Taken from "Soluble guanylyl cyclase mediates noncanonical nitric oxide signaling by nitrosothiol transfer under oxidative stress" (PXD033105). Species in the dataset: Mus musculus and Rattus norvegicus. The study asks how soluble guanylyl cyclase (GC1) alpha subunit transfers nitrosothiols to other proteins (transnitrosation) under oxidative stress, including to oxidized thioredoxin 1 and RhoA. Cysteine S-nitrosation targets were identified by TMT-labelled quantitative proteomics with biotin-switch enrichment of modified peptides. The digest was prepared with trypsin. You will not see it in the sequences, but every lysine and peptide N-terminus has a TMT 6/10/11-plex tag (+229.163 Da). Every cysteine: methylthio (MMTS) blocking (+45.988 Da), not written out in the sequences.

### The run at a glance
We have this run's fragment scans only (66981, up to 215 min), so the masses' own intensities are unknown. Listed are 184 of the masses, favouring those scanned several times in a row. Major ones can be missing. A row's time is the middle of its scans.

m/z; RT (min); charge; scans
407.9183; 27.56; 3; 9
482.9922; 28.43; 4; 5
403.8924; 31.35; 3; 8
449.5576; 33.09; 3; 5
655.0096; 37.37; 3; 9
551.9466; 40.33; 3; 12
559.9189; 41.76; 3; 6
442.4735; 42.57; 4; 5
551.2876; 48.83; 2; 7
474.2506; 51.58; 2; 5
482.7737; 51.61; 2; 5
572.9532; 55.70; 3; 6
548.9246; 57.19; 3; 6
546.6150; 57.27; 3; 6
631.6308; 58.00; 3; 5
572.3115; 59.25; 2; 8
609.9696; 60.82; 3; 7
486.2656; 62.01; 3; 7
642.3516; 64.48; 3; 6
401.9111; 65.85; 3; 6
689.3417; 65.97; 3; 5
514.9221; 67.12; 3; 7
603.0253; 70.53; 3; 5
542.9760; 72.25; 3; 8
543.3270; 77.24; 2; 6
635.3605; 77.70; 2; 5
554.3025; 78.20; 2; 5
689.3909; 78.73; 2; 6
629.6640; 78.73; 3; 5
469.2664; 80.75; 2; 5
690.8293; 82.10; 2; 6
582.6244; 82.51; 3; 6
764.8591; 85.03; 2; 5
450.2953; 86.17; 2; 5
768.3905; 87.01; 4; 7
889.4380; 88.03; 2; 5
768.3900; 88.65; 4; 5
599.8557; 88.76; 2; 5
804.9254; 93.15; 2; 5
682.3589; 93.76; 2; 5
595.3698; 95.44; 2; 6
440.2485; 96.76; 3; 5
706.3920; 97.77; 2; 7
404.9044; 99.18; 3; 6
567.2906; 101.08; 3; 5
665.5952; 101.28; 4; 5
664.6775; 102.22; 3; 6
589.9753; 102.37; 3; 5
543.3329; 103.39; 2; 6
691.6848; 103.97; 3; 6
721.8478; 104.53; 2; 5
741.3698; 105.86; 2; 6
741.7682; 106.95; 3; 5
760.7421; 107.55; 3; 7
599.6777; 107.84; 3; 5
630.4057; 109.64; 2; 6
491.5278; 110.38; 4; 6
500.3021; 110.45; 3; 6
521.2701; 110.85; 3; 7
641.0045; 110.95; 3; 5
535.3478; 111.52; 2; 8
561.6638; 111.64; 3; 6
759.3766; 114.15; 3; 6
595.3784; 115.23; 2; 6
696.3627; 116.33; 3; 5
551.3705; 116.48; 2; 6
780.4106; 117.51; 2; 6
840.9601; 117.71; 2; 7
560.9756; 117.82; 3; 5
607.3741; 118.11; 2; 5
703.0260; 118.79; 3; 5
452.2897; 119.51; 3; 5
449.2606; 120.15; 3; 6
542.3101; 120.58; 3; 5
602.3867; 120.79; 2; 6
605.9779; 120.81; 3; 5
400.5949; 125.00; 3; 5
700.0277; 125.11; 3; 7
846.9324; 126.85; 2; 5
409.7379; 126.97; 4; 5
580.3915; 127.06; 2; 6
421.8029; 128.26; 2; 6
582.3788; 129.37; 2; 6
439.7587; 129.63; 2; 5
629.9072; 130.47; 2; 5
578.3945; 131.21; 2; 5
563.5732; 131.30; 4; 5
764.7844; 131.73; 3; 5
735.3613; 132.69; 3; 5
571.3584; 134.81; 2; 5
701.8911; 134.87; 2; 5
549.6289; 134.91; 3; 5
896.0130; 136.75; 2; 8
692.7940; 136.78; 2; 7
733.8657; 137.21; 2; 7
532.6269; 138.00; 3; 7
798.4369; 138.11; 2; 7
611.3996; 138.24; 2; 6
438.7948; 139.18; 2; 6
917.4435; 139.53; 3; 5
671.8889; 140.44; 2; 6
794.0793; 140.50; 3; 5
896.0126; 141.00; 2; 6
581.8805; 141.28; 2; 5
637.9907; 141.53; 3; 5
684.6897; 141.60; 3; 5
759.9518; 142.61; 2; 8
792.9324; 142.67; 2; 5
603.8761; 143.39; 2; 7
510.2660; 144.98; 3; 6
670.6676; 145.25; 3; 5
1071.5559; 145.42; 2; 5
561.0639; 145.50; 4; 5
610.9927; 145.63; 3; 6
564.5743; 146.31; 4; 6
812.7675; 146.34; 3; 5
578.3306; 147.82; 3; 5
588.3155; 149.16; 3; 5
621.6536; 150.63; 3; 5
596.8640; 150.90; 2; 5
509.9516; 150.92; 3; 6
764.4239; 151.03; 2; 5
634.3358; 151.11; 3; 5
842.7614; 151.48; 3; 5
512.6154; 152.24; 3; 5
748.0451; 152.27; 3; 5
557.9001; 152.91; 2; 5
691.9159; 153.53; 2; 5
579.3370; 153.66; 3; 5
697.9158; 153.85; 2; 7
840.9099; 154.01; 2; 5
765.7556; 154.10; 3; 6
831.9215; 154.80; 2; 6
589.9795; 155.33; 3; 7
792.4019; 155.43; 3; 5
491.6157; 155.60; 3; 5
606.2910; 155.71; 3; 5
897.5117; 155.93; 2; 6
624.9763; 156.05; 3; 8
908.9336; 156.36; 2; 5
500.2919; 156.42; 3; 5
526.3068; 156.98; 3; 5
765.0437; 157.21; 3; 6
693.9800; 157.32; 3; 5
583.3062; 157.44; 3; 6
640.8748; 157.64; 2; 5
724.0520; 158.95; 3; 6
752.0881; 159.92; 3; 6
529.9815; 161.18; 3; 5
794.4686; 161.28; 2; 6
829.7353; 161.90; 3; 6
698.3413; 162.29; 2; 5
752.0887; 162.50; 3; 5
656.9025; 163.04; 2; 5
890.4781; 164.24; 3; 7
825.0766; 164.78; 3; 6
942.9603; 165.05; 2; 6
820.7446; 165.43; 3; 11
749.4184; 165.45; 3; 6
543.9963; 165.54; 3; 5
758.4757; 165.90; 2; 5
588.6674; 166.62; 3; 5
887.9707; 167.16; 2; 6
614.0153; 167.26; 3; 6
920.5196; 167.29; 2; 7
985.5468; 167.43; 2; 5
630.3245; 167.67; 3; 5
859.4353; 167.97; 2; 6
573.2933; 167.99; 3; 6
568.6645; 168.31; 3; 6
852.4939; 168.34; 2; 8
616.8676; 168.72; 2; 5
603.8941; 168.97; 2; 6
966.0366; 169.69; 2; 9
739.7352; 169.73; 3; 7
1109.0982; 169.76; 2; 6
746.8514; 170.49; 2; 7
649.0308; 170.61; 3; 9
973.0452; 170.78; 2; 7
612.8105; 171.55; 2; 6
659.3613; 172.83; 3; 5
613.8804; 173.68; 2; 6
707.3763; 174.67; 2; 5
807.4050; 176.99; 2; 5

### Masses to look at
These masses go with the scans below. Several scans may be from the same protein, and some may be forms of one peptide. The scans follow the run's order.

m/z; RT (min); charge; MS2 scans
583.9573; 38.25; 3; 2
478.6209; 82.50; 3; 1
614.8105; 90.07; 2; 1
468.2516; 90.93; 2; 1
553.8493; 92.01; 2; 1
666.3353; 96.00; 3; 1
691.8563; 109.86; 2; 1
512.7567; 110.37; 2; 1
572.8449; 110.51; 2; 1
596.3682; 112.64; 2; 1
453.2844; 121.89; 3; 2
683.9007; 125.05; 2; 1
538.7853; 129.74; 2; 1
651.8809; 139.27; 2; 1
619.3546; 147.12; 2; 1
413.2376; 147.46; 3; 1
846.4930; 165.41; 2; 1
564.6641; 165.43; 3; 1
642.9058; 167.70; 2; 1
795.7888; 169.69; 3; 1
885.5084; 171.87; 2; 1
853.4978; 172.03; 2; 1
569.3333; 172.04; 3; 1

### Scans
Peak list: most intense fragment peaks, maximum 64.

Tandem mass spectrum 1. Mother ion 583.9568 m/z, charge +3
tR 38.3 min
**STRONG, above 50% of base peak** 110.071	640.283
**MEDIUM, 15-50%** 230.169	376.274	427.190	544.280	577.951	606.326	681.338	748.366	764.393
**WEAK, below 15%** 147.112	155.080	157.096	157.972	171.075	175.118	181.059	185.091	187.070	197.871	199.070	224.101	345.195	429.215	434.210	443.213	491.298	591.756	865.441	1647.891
Ions assigned: 110.07 = Imm-H | 187.07 = internal AD | 230.17 = tag ion | 345.20 = b1 | 376.27 = y1 | 434.21 = b6-H2O++ | 443.21 = b6++ | 491.30 = y2 | 577.95 = prec-H2O+++ | 606.33 = y3 | 748.37 = b5 | 764.39 = y5 | 865.44 = y6
Peptide call: DQTSSHTSADDK (confidence 0.99)
Protein: Cytokine-like nuclear factor N-PAC (Glyr1, Q5RKH0, Rattus norvegicus)

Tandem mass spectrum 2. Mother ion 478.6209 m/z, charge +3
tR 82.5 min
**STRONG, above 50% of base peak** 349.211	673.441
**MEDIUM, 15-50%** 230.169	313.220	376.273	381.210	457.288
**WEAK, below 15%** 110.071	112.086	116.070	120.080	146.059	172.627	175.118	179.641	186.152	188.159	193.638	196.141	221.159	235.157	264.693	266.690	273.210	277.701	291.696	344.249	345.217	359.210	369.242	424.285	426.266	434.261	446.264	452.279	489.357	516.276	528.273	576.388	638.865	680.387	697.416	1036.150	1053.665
Ions assigned: 112.09 = Imm-R-NH3 | 193.64 = b1++ | 230.17 = tag ion | 376.27 = y1 | 381.21 = b4++ | 457.29 = prec-CH4SO+++ | 489.36 = y2 | 516.28 = b2-NH3 | 576.39 = y3 | 673.44 = y4 | 697.42 = b4-CH4SO
Peptide call: RM[Oxidation]LDPSIK (confidence 0.99)
Protein: Methionine adenosyltransferase 2 subunit beta (Mat2b, Q5U2R0, Rattus norvegicus)

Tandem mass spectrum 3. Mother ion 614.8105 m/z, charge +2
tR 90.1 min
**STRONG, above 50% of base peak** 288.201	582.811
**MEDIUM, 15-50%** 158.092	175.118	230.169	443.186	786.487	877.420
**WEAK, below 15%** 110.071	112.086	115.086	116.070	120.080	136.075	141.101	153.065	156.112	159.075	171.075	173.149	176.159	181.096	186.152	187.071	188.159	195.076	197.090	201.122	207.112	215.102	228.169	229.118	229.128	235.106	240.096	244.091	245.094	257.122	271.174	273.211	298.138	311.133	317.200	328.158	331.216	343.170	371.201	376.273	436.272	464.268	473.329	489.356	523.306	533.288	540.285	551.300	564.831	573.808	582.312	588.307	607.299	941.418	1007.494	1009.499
Ions assigned: 112.09 = Imm-R-NH3 | 120.08 = Imm-F | 158.09 = y1-NH3 | 175.12 = y1 | 230.17 = tag ion | 271.17 = y2-NH3 | 288.20 = y2 | 317.20 = b1 | 436.27 = a2 | 464.27 = b2 | 523.31 = a3 | 533.29 = b3-H2O | 551.30 = b3 | 582.81 = prec-CH4SO++ | 877.42 = b6-CH4SO | 941.42 = b6
Peptide call: SFSM[Oxidation]QDLR (confidence 0.98)
Protein: Receptor expression-enhancing protein 4 (Reep4, Q4QQW1, Rattus norvegicus)

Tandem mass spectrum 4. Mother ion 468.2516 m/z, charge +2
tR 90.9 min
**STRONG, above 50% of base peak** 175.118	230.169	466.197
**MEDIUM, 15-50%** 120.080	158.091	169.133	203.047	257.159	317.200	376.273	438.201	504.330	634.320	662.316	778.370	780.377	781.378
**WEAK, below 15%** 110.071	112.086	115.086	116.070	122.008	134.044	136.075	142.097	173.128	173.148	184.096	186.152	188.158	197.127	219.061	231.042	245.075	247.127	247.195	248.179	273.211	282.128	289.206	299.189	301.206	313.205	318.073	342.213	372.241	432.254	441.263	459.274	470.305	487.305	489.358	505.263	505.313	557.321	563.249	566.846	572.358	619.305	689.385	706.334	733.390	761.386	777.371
Ions assigned: nothing assigned
Peptide call: no confident match

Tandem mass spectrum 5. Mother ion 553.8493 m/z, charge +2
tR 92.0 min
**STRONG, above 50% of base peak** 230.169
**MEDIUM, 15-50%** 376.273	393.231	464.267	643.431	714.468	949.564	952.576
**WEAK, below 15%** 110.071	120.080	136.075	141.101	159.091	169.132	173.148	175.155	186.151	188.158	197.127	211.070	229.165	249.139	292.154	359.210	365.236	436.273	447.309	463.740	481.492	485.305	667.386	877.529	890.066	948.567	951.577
Ions assigned: nothing assigned
Peptide call: none found

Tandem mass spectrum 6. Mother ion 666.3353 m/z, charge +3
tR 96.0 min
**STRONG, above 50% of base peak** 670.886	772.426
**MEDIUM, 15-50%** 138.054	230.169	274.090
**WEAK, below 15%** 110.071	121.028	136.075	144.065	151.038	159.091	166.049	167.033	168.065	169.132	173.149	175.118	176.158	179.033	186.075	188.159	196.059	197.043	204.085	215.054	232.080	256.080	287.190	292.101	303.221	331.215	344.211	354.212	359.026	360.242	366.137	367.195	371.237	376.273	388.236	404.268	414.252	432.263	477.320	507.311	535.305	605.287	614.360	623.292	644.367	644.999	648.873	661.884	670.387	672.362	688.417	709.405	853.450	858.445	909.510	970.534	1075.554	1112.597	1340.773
Ions assigned: 110.07 = Imm-H | 159.09 = Imm-W | 230.17 = tag ion | 287.19 = b1 | 360.24 = a2 | 376.27 = y1 | 388.24 = b2 | 477.32 = y2 | 507.31 = a3 | 535.31 = b3 | 623.29 = b9++ | 644.37 = a4 | 645.00 = prec-CH4SO+++ | 672.36 = b4 | 688.42 = y4-CH4SO | 858.45 = b5 | 1075.55 = y8-CH4SO
Peptide call: GTFHWSGNEQM[Oxidation]TK (confidence 0.90)
Protein: Methionine adenosyltransferase 2 subunit beta (Mat2b, Q5U2R0, Rattus norvegicus)

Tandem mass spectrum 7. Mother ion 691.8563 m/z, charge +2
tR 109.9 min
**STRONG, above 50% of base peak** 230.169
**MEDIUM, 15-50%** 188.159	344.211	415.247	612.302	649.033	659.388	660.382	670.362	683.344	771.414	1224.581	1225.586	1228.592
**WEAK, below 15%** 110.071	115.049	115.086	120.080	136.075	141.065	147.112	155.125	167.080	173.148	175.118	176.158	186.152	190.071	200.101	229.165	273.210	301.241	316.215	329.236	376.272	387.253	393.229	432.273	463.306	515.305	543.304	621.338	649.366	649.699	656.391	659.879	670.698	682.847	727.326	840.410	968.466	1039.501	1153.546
Ions assigned: 230.17 = tag ion | 316.22 = a1 | 344.21 = b1 | 376.27 = y1 | 387.25 = a2 | 415.25 = b2 | 463.31 = y2 | 515.31 = a3 | 543.30 = b3 | 612.30 = y3 | 656.39 = b4 | 682.85 = prec-H2O++ | 683.34 = prec-NH3++ | 727.33 = y4 | 771.41 = b5 | 840.41 = y5 | 968.47 = y6 | 1039.50 = y7
Peptide call: NAQLDCSK (confidence 0.99)
Protein: Methionine adenosyltransferase 2 subunit beta (Mat2b, Q5U2R0, Rattus norvegicus)

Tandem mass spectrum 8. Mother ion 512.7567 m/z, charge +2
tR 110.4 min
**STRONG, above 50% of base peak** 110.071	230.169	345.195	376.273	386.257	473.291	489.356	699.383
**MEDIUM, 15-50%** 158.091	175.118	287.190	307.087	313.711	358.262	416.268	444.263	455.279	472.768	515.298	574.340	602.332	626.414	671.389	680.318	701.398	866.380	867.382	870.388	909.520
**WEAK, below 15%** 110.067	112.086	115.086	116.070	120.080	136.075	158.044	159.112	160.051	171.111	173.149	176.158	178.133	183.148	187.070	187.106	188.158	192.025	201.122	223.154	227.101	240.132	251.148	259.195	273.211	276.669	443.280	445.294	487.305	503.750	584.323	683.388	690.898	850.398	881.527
Ions assigned: 112.09 = Imm-R-NH3 | 158.09 = y1-NH3 | 175.12 = y1 | 230.17 = tag ion | 307.09 = y2-NH3 | 345.20 = b1 | 416.27 = a2 | 444.26 = b2 | 487.31 = a3 | 503.75 = prec-H2O++ | 515.30 = b3 | 574.34 = a4 | 584.32 = b4-H2O | 602.33 = b4 | 680.32 = y6 | 683.39 = b5-H2O | 701.40 = b5 | 850.40 = b6
Peptide call: DVASVCR (confidence 0.98)
Protein: Methionine adenosyltransferase 2 subunit beta (Mat2b, Q5U2R0, Rattus norvegicus)
Another precursor seems to contribute: GVSPEPIHLK (3+), giving 376.27 = y1 | 386.26 = b2 | 473.29 = b3 | 489.36 = y2 | 626.41 = y3 | 699.38 = b5 | 909.52 = b7

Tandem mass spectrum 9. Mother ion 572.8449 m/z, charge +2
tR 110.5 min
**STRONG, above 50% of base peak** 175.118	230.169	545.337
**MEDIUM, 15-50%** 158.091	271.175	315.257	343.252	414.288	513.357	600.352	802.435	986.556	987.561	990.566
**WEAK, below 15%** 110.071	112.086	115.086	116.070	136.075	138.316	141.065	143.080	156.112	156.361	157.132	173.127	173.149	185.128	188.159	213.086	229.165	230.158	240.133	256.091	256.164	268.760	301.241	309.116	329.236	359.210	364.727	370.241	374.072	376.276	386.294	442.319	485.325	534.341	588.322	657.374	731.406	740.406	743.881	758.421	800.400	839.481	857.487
Ions assigned: 112.09 = Imm-R-NH3 | 115.09 = internal AA-CO | 143.08 = internal AA | 158.09 = y1-NH3 | 175.12 = y1 | 230.17 = tag ion | 271.18 = y2-NH3 | 315.26 = a1 | 343.25 = b1 | 370.24 = y3-NH3 | 386.29 = a2 | 414.29 = b2 | 485.33 = b3 | 545.34 = y5 | 600.35 = b4 | 657.37 = b5 | 731.41 = y7 | 740.41 = b6-H2O | 758.42 = b6 | 802.44 = y8 | 839.48 = b7-H2O | 857.49 = b7
Peptide call: LAADGTVLR (confidence 0.99)
Protein: 5'-nucleotidase domain-containing protein 1 (Nt5dc1, Q8C5P5, Mus musculus)

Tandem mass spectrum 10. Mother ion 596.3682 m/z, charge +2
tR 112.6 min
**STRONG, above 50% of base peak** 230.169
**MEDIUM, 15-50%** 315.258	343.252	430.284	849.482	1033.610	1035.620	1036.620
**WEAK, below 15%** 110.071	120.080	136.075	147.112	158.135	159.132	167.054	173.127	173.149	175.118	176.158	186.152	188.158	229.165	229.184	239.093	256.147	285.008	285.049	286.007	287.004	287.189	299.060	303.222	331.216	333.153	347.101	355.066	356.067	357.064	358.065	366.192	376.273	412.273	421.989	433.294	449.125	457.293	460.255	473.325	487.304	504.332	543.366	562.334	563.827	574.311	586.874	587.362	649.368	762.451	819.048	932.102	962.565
Ions assigned: 230.17 = tag ion | 315.26 = a1 | 343.25 = b1 | 376.27 = y1 | 412.27 = b2-H2O | 430.28 = b2 | 433.29 = y2 | 543.37 = b3 | 562.33 = y3 | 587.36 = prec-H2O++ | 649.37 = y4 | 762.45 = y5 | 849.48 = y6
Peptide call: LSLSEGK (confidence 0.99)
Protein: Cytokine-like nuclear factor N-PAC (Glyr1, Q5RKH0, Rattus norvegicus)

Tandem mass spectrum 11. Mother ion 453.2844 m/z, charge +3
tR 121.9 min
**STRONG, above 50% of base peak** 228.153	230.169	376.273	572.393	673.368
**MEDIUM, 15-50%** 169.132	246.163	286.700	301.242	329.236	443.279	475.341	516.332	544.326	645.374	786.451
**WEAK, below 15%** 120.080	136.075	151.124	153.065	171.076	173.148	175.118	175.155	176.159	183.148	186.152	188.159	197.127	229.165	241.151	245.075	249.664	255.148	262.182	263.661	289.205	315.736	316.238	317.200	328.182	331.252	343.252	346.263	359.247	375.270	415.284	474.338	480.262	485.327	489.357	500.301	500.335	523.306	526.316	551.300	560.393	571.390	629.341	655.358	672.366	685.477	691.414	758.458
Ions assigned: 169.13 = internal PV-CO | 197.13 = internal PV | 230.17 = tag ion | 286.70 = y3++ | 301.24 = a1 | 329.24 = b1 | 359.25 = y1-NH3 | 376.27 = y1 | 415.28 = a2 | 443.28 = b2 | 475.34 = y2 | 516.33 = a3 | 526.32 = b3-H2O | 544.33 = b3 | 572.39 = y3 | 645.37 = a4 | 655.36 = b4-H2O | 673.37 = b4 | 685.48 = y4 | 758.46 = a5 | 786.45 = b5
Peptide call: VNTELPVK (confidence 0.99)
Protein: Myomesin-1 (Myom1, Q62234, Mus musculus)

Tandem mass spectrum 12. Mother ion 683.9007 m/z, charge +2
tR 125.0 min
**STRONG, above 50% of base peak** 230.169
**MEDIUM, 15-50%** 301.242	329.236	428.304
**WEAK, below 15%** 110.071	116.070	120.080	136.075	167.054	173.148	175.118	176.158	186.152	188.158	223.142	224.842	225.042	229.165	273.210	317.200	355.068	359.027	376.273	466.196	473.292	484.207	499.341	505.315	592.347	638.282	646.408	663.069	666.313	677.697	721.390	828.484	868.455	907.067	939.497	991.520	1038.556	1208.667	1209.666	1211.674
Ions assigned: 120.08 = Imm-F | 230.17 = tag ion | 301.24 = a1 | 329.24 = b1 | 376.27 = y1 | 428.30 = b2 | 499.34 = b3 | 505.32 = y2 | 592.35 = y3 | 646.41 = b4 | 721.39 = y4 | 868.46 = y5 | 939.50 = y6 | 991.52 = b7 | 1038.56 = y7
Peptide call: VVAFESEK (confidence 0.99)
Protein: Dimethyladenosine transferase 2, mitochondrial (Tfb2m, Q5U2T7, Rattus norvegicus)

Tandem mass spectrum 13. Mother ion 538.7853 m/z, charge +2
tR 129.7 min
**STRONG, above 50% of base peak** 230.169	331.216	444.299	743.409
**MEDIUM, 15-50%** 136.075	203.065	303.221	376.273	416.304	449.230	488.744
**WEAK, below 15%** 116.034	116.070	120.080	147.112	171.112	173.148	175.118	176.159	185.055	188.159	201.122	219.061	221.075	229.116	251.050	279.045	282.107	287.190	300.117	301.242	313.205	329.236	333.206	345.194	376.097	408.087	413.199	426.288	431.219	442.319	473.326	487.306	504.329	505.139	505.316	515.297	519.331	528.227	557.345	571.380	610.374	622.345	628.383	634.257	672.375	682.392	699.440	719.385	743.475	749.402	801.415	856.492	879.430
Ions assigned: 201.12 = internal DL-CO | 203.07 = y2-H2O | 221.08 = y2 | 229.12 = internal DL | 230.17 = tag ion | 282.11 = internal PSD-H2O | 300.12 = internal PSD | 303.22 = a1 | 331.22 = b1 | 413.20 = internal IPSD | 416.30 = a2 | 426.29 = b2-H2O | 444.30 = b2 | 528.23 = internal PSDLD | 610.37 = b4-H2O | 628.38 = b4 | 743.41 = b5 | 856.49 = b6
Peptide call: TIPSDLDS (confidence 0.95)
Protein: Receptor expression-enhancing protein 4 (Reep4, Q4QQW1, Rattus norvegicus)

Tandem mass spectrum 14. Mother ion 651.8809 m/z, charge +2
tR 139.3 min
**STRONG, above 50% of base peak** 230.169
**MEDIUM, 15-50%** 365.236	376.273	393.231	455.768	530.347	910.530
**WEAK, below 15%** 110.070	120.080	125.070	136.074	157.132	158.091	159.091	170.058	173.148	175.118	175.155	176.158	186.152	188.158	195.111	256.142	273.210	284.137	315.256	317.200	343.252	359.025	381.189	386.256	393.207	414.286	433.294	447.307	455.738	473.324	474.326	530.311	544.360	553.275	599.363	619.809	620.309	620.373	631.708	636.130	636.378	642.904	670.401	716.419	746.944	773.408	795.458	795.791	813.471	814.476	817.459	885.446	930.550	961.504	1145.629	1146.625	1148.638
Ions assigned: 136.07 = Imm-Y | 159.09 = Imm-W | 195.11 = internal PP | 230.17 = tag ion | 256.14 = internal PW-CO | 284.14 = internal PW | 365.24 = a1 | 376.27 = y1 | 381.19 = internal PPW | 393.23 = b1 | 433.29 = y2 | 455.77 = y6++ | 530.35 = y3 | 716.42 = y4 | 773.41 = b4 | 813.47 = y5 | 910.53 = y6
Peptide call: YPPWPGK (confidence 0.99)
Protein: Cytokine-like nuclear factor N-PAC (Glyr1, Q5RKH0, Rattus norvegicus)

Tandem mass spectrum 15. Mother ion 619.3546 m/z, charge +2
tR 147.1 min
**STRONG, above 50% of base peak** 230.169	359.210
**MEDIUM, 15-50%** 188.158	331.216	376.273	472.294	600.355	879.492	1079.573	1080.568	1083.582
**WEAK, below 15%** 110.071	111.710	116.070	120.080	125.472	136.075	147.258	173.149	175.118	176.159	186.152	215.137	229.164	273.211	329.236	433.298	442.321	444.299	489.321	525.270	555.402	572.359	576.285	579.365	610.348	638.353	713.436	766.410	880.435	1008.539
Ions assigned: 230.17 = tag ion | 331.22 = a1 | 359.21 = b1 | 376.27 = y1 | 525.27 = y2 | 572.36 = a4 | 600.36 = b4 | 610.35 = prec-H2O++ | 638.35 = y3 | 713.44 = b5 | 879.49 = y6
Peptide call: EAVAICK (confidence 0.90)
Protein: Protein kinase C beta type (Prkcb, P68403, Rattus norvegicus) (or a close relative)

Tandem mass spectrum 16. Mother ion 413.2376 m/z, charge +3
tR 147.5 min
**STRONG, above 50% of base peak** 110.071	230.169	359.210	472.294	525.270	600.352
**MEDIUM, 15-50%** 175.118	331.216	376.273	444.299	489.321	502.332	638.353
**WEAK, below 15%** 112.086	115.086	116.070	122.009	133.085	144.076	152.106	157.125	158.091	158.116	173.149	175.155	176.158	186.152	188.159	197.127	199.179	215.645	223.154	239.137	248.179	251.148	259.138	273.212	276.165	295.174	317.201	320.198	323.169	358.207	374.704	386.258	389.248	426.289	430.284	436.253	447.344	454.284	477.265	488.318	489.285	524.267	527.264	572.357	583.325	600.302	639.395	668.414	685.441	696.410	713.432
Same neutral mass as scan 15, in a different charge state and at about the same time. The peaks in common include scan 15's b1, b4, b5, y1, y2 and y3.
Ions assigned: 230.17 = tag ion | 331.22 = a1 | 359.21 = b1 | 376.27 = y1 | 525.27 = y2 | 572.36 = a4 | 600.35 = b4 | 638.35 = y3 | 685.44 = a5 | 713.43 = b5
Peptide call: EAVAICK (confidence 0.85)
Protein: Protein kinase C beta type (Prkcb, P68403, Rattus norvegicus) (or a close relative)

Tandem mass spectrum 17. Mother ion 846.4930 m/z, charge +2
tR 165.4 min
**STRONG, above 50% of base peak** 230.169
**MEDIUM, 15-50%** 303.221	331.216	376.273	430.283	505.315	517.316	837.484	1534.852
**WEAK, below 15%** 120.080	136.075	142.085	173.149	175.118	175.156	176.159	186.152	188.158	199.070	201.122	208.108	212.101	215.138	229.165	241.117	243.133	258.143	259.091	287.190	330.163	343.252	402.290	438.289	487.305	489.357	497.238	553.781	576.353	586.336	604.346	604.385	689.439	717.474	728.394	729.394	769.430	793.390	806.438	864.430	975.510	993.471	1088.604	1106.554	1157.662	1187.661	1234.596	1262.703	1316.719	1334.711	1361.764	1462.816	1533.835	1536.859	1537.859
Ions assigned: 201.12 = internal SL | 215.14 = internal LE-CO | 230.17 = tag ion | 243.13 = internal LE | 259.09 = internal EE | 303.22 = a1 | 330.16 = internal SLE | 331.22 = b1 | 376.27 = y1 | 402.29 = a2 | 430.28 = b2 | 487.31 = y2-H2O | 505.32 = y2 | 517.32 = b3 | 576.35 = a4 | 586.34 = b4-H2O | 604.35 = b4 | 604.39 = y3 | 717.47 = y4 | 837.48 = prec-H2O++ | 975.51 = b7 | 1088.60 = b8 | 1157.66 = y8-H2O | 1187.66 = b9 | 1262.70 = y9 | 1316.72 = b10 | 1361.76 = y10
Peptide call: TVSSLEEIVEK (confidence 0.99)
Protein: Transmembrane protein 192 (Tmem192, Q5U1Y0, Rattus norvegicus)
Another precursor seems to contribute: VTTM[Oxidation]DAELEFAIQPNTTGK (3+), giving 793.39 = b5 | 864.43 = b6 | 993.47 = b7 | 1106.55 = b8

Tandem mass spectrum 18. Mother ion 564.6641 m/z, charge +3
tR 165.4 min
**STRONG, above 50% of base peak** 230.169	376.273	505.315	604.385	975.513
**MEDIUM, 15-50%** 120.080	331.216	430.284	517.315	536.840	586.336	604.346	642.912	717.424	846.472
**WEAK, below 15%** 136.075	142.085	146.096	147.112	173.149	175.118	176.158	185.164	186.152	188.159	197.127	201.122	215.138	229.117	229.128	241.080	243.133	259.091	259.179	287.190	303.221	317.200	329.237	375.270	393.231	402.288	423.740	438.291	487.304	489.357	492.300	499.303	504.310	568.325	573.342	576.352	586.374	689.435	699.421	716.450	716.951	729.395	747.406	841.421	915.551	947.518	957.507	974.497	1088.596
The same neutral mass as scan 17, at another charge and at about the same time. Shared peaks include that scan's b2, b3, b4, b7, b8, y1, y2 and y3.
Ions assigned: 201.12 = internal SL | 215.14 = internal LE-CO | 229.12 = internal VE | 230.17 = tag ion | 241.08 = internal EE-H2O | 243.13 = internal LE | 259.09 = internal EE | 303.22 = a1 | 331.22 = b1 | 376.27 = y1 | 402.29 = a2 | 430.28 = b2 | 487.30 = y2-H2O | 499.30 = b3-H2O | 505.32 = y2 | 517.32 = b3 | 576.35 = a4 | 586.34 = b4-H2O | 586.37 = y3-H2O | 604.35 = b4 | 604.39 = y3 | 689.44 = a5 | 699.42 = b5-H2O | 717.42 = b5 | 846.47 = b6 | 947.52 = a7 | 957.51 = b7-H2O | 975.51 = b7 | 1088.60 = b8
Peptide call: TVSSLEEIVEK (confidence 0.99)
Protein: Transmembrane protein 192 (Tmem192, Q5U1Y0, Rattus norvegicus)

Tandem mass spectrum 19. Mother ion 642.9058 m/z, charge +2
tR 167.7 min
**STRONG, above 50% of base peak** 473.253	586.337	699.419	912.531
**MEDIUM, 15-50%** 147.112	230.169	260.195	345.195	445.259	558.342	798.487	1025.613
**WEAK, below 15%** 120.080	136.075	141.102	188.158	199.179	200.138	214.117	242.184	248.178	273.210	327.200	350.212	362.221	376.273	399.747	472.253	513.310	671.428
Ions assigned: nothing assigned
Peptide call: no confident match

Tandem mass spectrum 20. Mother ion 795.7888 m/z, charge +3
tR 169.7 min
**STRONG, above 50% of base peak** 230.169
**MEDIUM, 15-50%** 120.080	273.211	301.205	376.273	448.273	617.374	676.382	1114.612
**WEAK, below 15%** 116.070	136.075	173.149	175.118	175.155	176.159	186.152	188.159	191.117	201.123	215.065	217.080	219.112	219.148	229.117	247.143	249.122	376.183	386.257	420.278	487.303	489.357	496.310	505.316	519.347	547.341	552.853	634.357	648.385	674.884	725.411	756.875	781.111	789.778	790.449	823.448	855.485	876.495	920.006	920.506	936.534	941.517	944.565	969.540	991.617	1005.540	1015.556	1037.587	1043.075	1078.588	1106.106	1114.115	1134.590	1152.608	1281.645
Ions assigned: 120.08 = Imm-F | 201.12 = internal VE-CO | 217.08 = internal TD | 219.15 = internal FV-CO | 229.12 = internal VE | 230.17 = tag ion | 247.14 = internal FV | 273.21 = a1 | 301.21 = b1 | 376.18 = internal FVE | 376.27 = y1 | 420.28 = a2 | 448.27 = b2 | 487.30 = y2-H2O | 496.31 = y4++ | 505.32 = y2 | 519.35 = a3 | 547.34 = b3 | 552.85 = y5++ | 617.37 = y6++ | 634.36 = y3 | 648.39 = a4 | 674.88 = y7++ | 676.38 = b4 | 725.41 = y8++ | 789.78 = prec-H2O+++ | 823.45 = b5 | 855.49 = y10++ | 876.50 = b11++ | 920.01 = y11++ | 920.51 = y11++ isotope | 936.53 = b6 | 969.54 = y12++ | 991.62 = y4 | 1005.54 = b13++ | 1037.59 = b7 | 1043.08 = y13++ | 1134.59 = b8-H2O | 1152.61 = b8 | 1281.65 = b9
Peptide call: AFVEFLTDEIKEEK (confidence 0.99)
Protein: Complement component 1 Q subcomponent-binding protein, mitochondrial (C1qbp, O35796, Rattus norvegicus)

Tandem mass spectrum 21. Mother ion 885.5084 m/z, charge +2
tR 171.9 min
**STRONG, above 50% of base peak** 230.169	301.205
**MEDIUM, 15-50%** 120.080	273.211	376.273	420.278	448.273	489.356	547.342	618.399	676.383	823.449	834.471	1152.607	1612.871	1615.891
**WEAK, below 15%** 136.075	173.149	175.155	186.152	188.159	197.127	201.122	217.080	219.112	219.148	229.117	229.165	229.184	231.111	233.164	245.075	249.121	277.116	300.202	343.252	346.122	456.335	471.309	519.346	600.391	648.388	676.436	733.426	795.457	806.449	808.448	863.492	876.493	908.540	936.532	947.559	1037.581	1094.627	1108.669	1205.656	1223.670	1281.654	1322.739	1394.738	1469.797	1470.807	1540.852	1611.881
Relative to scan 20, the neutral mass is about 615.34 Da lighter. Shared peaks include that scan's b3, b4, b5, b6, b7, b8, b9 and y1.
Ions assigned: 120.08 = Imm-F | 201.12 = internal VE-CO | 217.08 = internal TD | 229.12 = internal VE | 230.17 = tag ion | 245.08 = internal DE | 249.12 = internal EF-CO | 273.21 = a1 | 277.12 = internal EF | 301.21 = b1 | 346.12 = internal TDE | 376.27 = y1 | 420.28 = a2 | 448.27 = b2 | 489.36 = y2 | 519.35 = a3 | 547.34 = b3 | 600.39 = y3-H2O | 618.40 = y3 | 648.39 = a4 | 676.38 = b4 | 733.43 = y4 | 795.46 = a5 | 823.45 = b5 | 834.47 = y5 | 876.49 = prec-H2O++ | 908.54 = a6 | 936.53 = b6 | 947.56 = y6 | 1037.58 = b7 | 1094.63 = y7 | 1152.61 = b8 | 1205.66 = y8-H2O | 1223.67 = y8 | 1281.65 = b9 | 1322.74 = y9 | 1394.74 = b10 | 1469.80 = y10 | 1470.81 = y10 isotope
Peptide call: AFVEFLTDEIK (confidence 0.99)
Protein: Complement component 1 Q subcomponent-binding protein, mitochondrial (C1qbp, O35796, Rattus norvegicus)

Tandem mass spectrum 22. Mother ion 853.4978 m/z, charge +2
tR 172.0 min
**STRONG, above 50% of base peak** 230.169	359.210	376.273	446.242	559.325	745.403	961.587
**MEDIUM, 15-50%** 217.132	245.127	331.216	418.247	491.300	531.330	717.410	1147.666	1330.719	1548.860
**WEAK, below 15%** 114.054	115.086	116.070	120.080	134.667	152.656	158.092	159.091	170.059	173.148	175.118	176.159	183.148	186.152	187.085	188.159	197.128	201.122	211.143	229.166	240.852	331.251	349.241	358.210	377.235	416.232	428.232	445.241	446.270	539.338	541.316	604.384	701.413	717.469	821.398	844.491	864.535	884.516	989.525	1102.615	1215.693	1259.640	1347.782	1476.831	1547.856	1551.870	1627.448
Ions assigned: 120.08 = Imm-F | 159.09 = Imm-W | 201.12 = internal SL | 217.13 = internal PF-CO | 230.17 = tag ion | 245.13 = internal PF | 331.22 = a1 | 358.21 = internal PFL | 359.21 = b1 | 376.27 = y1 | 418.25 = a2 | 428.23 = b2-H2O | 446.24 = b2 | 491.30 = y2 | 531.33 = a3 | 541.32 = b3-H2O | 559.33 = b3 | 604.38 = y3 | 717.41 = a4 | 717.47 = y4 | 745.40 = b4 | 844.49 = prec-H2O++ | 864.54 = y5 | 961.59 = y6 | 989.53 = b6 | 1102.62 = b7 | 1147.67 = y7 | 1215.69 = b8 | 1330.72 = b9 | 1347.78 = y9
Peptide call: ESLWPFLIDK (confidence 0.99)
Protein: Methionine adenosyltransferase 2 subunit beta (Mat2b, Q5U2R0, Rattus norvegicus)

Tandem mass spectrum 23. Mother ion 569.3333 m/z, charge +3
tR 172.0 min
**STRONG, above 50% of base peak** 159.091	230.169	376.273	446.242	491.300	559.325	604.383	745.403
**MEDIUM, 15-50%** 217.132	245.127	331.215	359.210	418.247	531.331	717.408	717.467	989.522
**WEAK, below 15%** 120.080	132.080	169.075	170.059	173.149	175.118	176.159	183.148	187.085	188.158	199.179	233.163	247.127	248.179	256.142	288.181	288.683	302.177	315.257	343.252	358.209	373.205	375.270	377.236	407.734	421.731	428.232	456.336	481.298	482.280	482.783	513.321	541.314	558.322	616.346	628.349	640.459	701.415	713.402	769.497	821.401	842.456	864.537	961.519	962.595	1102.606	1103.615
The same neutral mass as scan 22, at another charge and at about the same time. The peaks in common include scan 22's b4, b6, b7, y1, y2, y3, y4 and y5.
Ions assigned: 120.08 = Imm-F | 159.09 = Imm-W | 217.13 = internal PF-CO | 230.17 = tag ion | 245.13 = internal PF | 331.22 = a1 | 358.21 = internal PFL | 359.21 = b1 | 376.27 = y1 | 418.25 = a2 | 428.23 = b2-H2O | 446.24 = b2 | 481.30 = y6++ | 491.30 = y2 | 531.33 = a3 | 541.31 = b3-H2O | 559.33 = b3 | 604.38 = y3 | 717.41 = a4 | 717.47 = y4 | 745.40 = b4 | 842.46 = b5 | 864.54 = y5 | 989.52 = b6 | 1102.61 = b7 | 1103.62 = b7 isotope
Peptide call: ESLWPFLIDK (confidence 0.99)
Protein: Methionine adenosyltransferase 2 subunit beta (Mat2b, Q5U2R0, Rattus norvegicus)

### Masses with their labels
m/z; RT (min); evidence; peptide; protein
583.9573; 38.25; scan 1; DQTSSHTSADDK; Glyr1
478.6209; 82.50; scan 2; RM[Oxidation]LDPSIK; Mat2b
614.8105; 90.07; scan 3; SFSM[Oxidation]QDLR; Reep4
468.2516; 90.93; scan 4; unknown; -
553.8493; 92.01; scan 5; unknown; -
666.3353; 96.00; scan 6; GTFHWSGNEQM[Oxidation]TK; Mat2b
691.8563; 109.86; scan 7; NAQLDCSK; Mat2b
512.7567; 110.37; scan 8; DVASVCR; Mat2b
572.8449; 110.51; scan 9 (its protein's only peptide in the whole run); LAADGTVLR; Nt5dc1 (rests on one peptide)
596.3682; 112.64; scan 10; LSLSEGK; Glyr1
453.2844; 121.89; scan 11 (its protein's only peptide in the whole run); VNTELPVK; Myom1 (rests on one peptide)
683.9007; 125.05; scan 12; VVAFESEK; Tfb2m
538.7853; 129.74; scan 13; TIPSDLDS; Reep4
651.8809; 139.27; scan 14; YPPWPGK; Glyr1
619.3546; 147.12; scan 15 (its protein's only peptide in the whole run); EAVAICK; Prkcb (or a close relative) (rests on one peptide)
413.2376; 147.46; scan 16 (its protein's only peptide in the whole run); EAVAICK; Prkcb (or a close relative) (rests on one peptide)
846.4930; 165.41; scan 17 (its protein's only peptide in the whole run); TVSSLEEIVEK; Tmem192 (rests on one peptide)
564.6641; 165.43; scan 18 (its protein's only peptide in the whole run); TVSSLEEIVEK; Tmem192 (rests on one peptide)
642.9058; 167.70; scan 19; unknown; -
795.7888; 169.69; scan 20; AFVEFLTDEIKEEK; C1qbp
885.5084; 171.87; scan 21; AFVEFLTDEIK; C1qbp
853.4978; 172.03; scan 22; ESLWPFLIDK; Mat2b
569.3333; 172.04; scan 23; ESLWPFLIDK; Mat2b

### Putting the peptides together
- Scans 1, 10 and 14: 3 peptides of Cytokine-like nuclear factor N-PAC (Glyr1, Q5RKH0, Rattus norvegicus). These scans cover residues 19-25, 97-108 and 129-135 of its 552 residues.
- Scans 2, 6, 7, 8, 22 and 23: 5 peptides of Methionine adenosyltransferase 2 subunit beta (Mat2b, Q5U2R0, Rattus norvegicus). These scans cover residues 226-232, 238-258, 292-299 and 317-326 of its 334 residues.
- Scans 3 and 13: 2 peptides of Receptor expression-enhancing protein 4 (Reep4, Q4QQW1, Rattus norvegicus). These scans cover residues 150-157 and 250-257 of its 257 residues.
- Scans 20 and 21: 2 peptides of Complement component 1 Q subcomponent-binding protein, mitochondrial (C1qbp, O35796, Rattus norvegicus). These scans cover residues 79-92 of its 279 residues.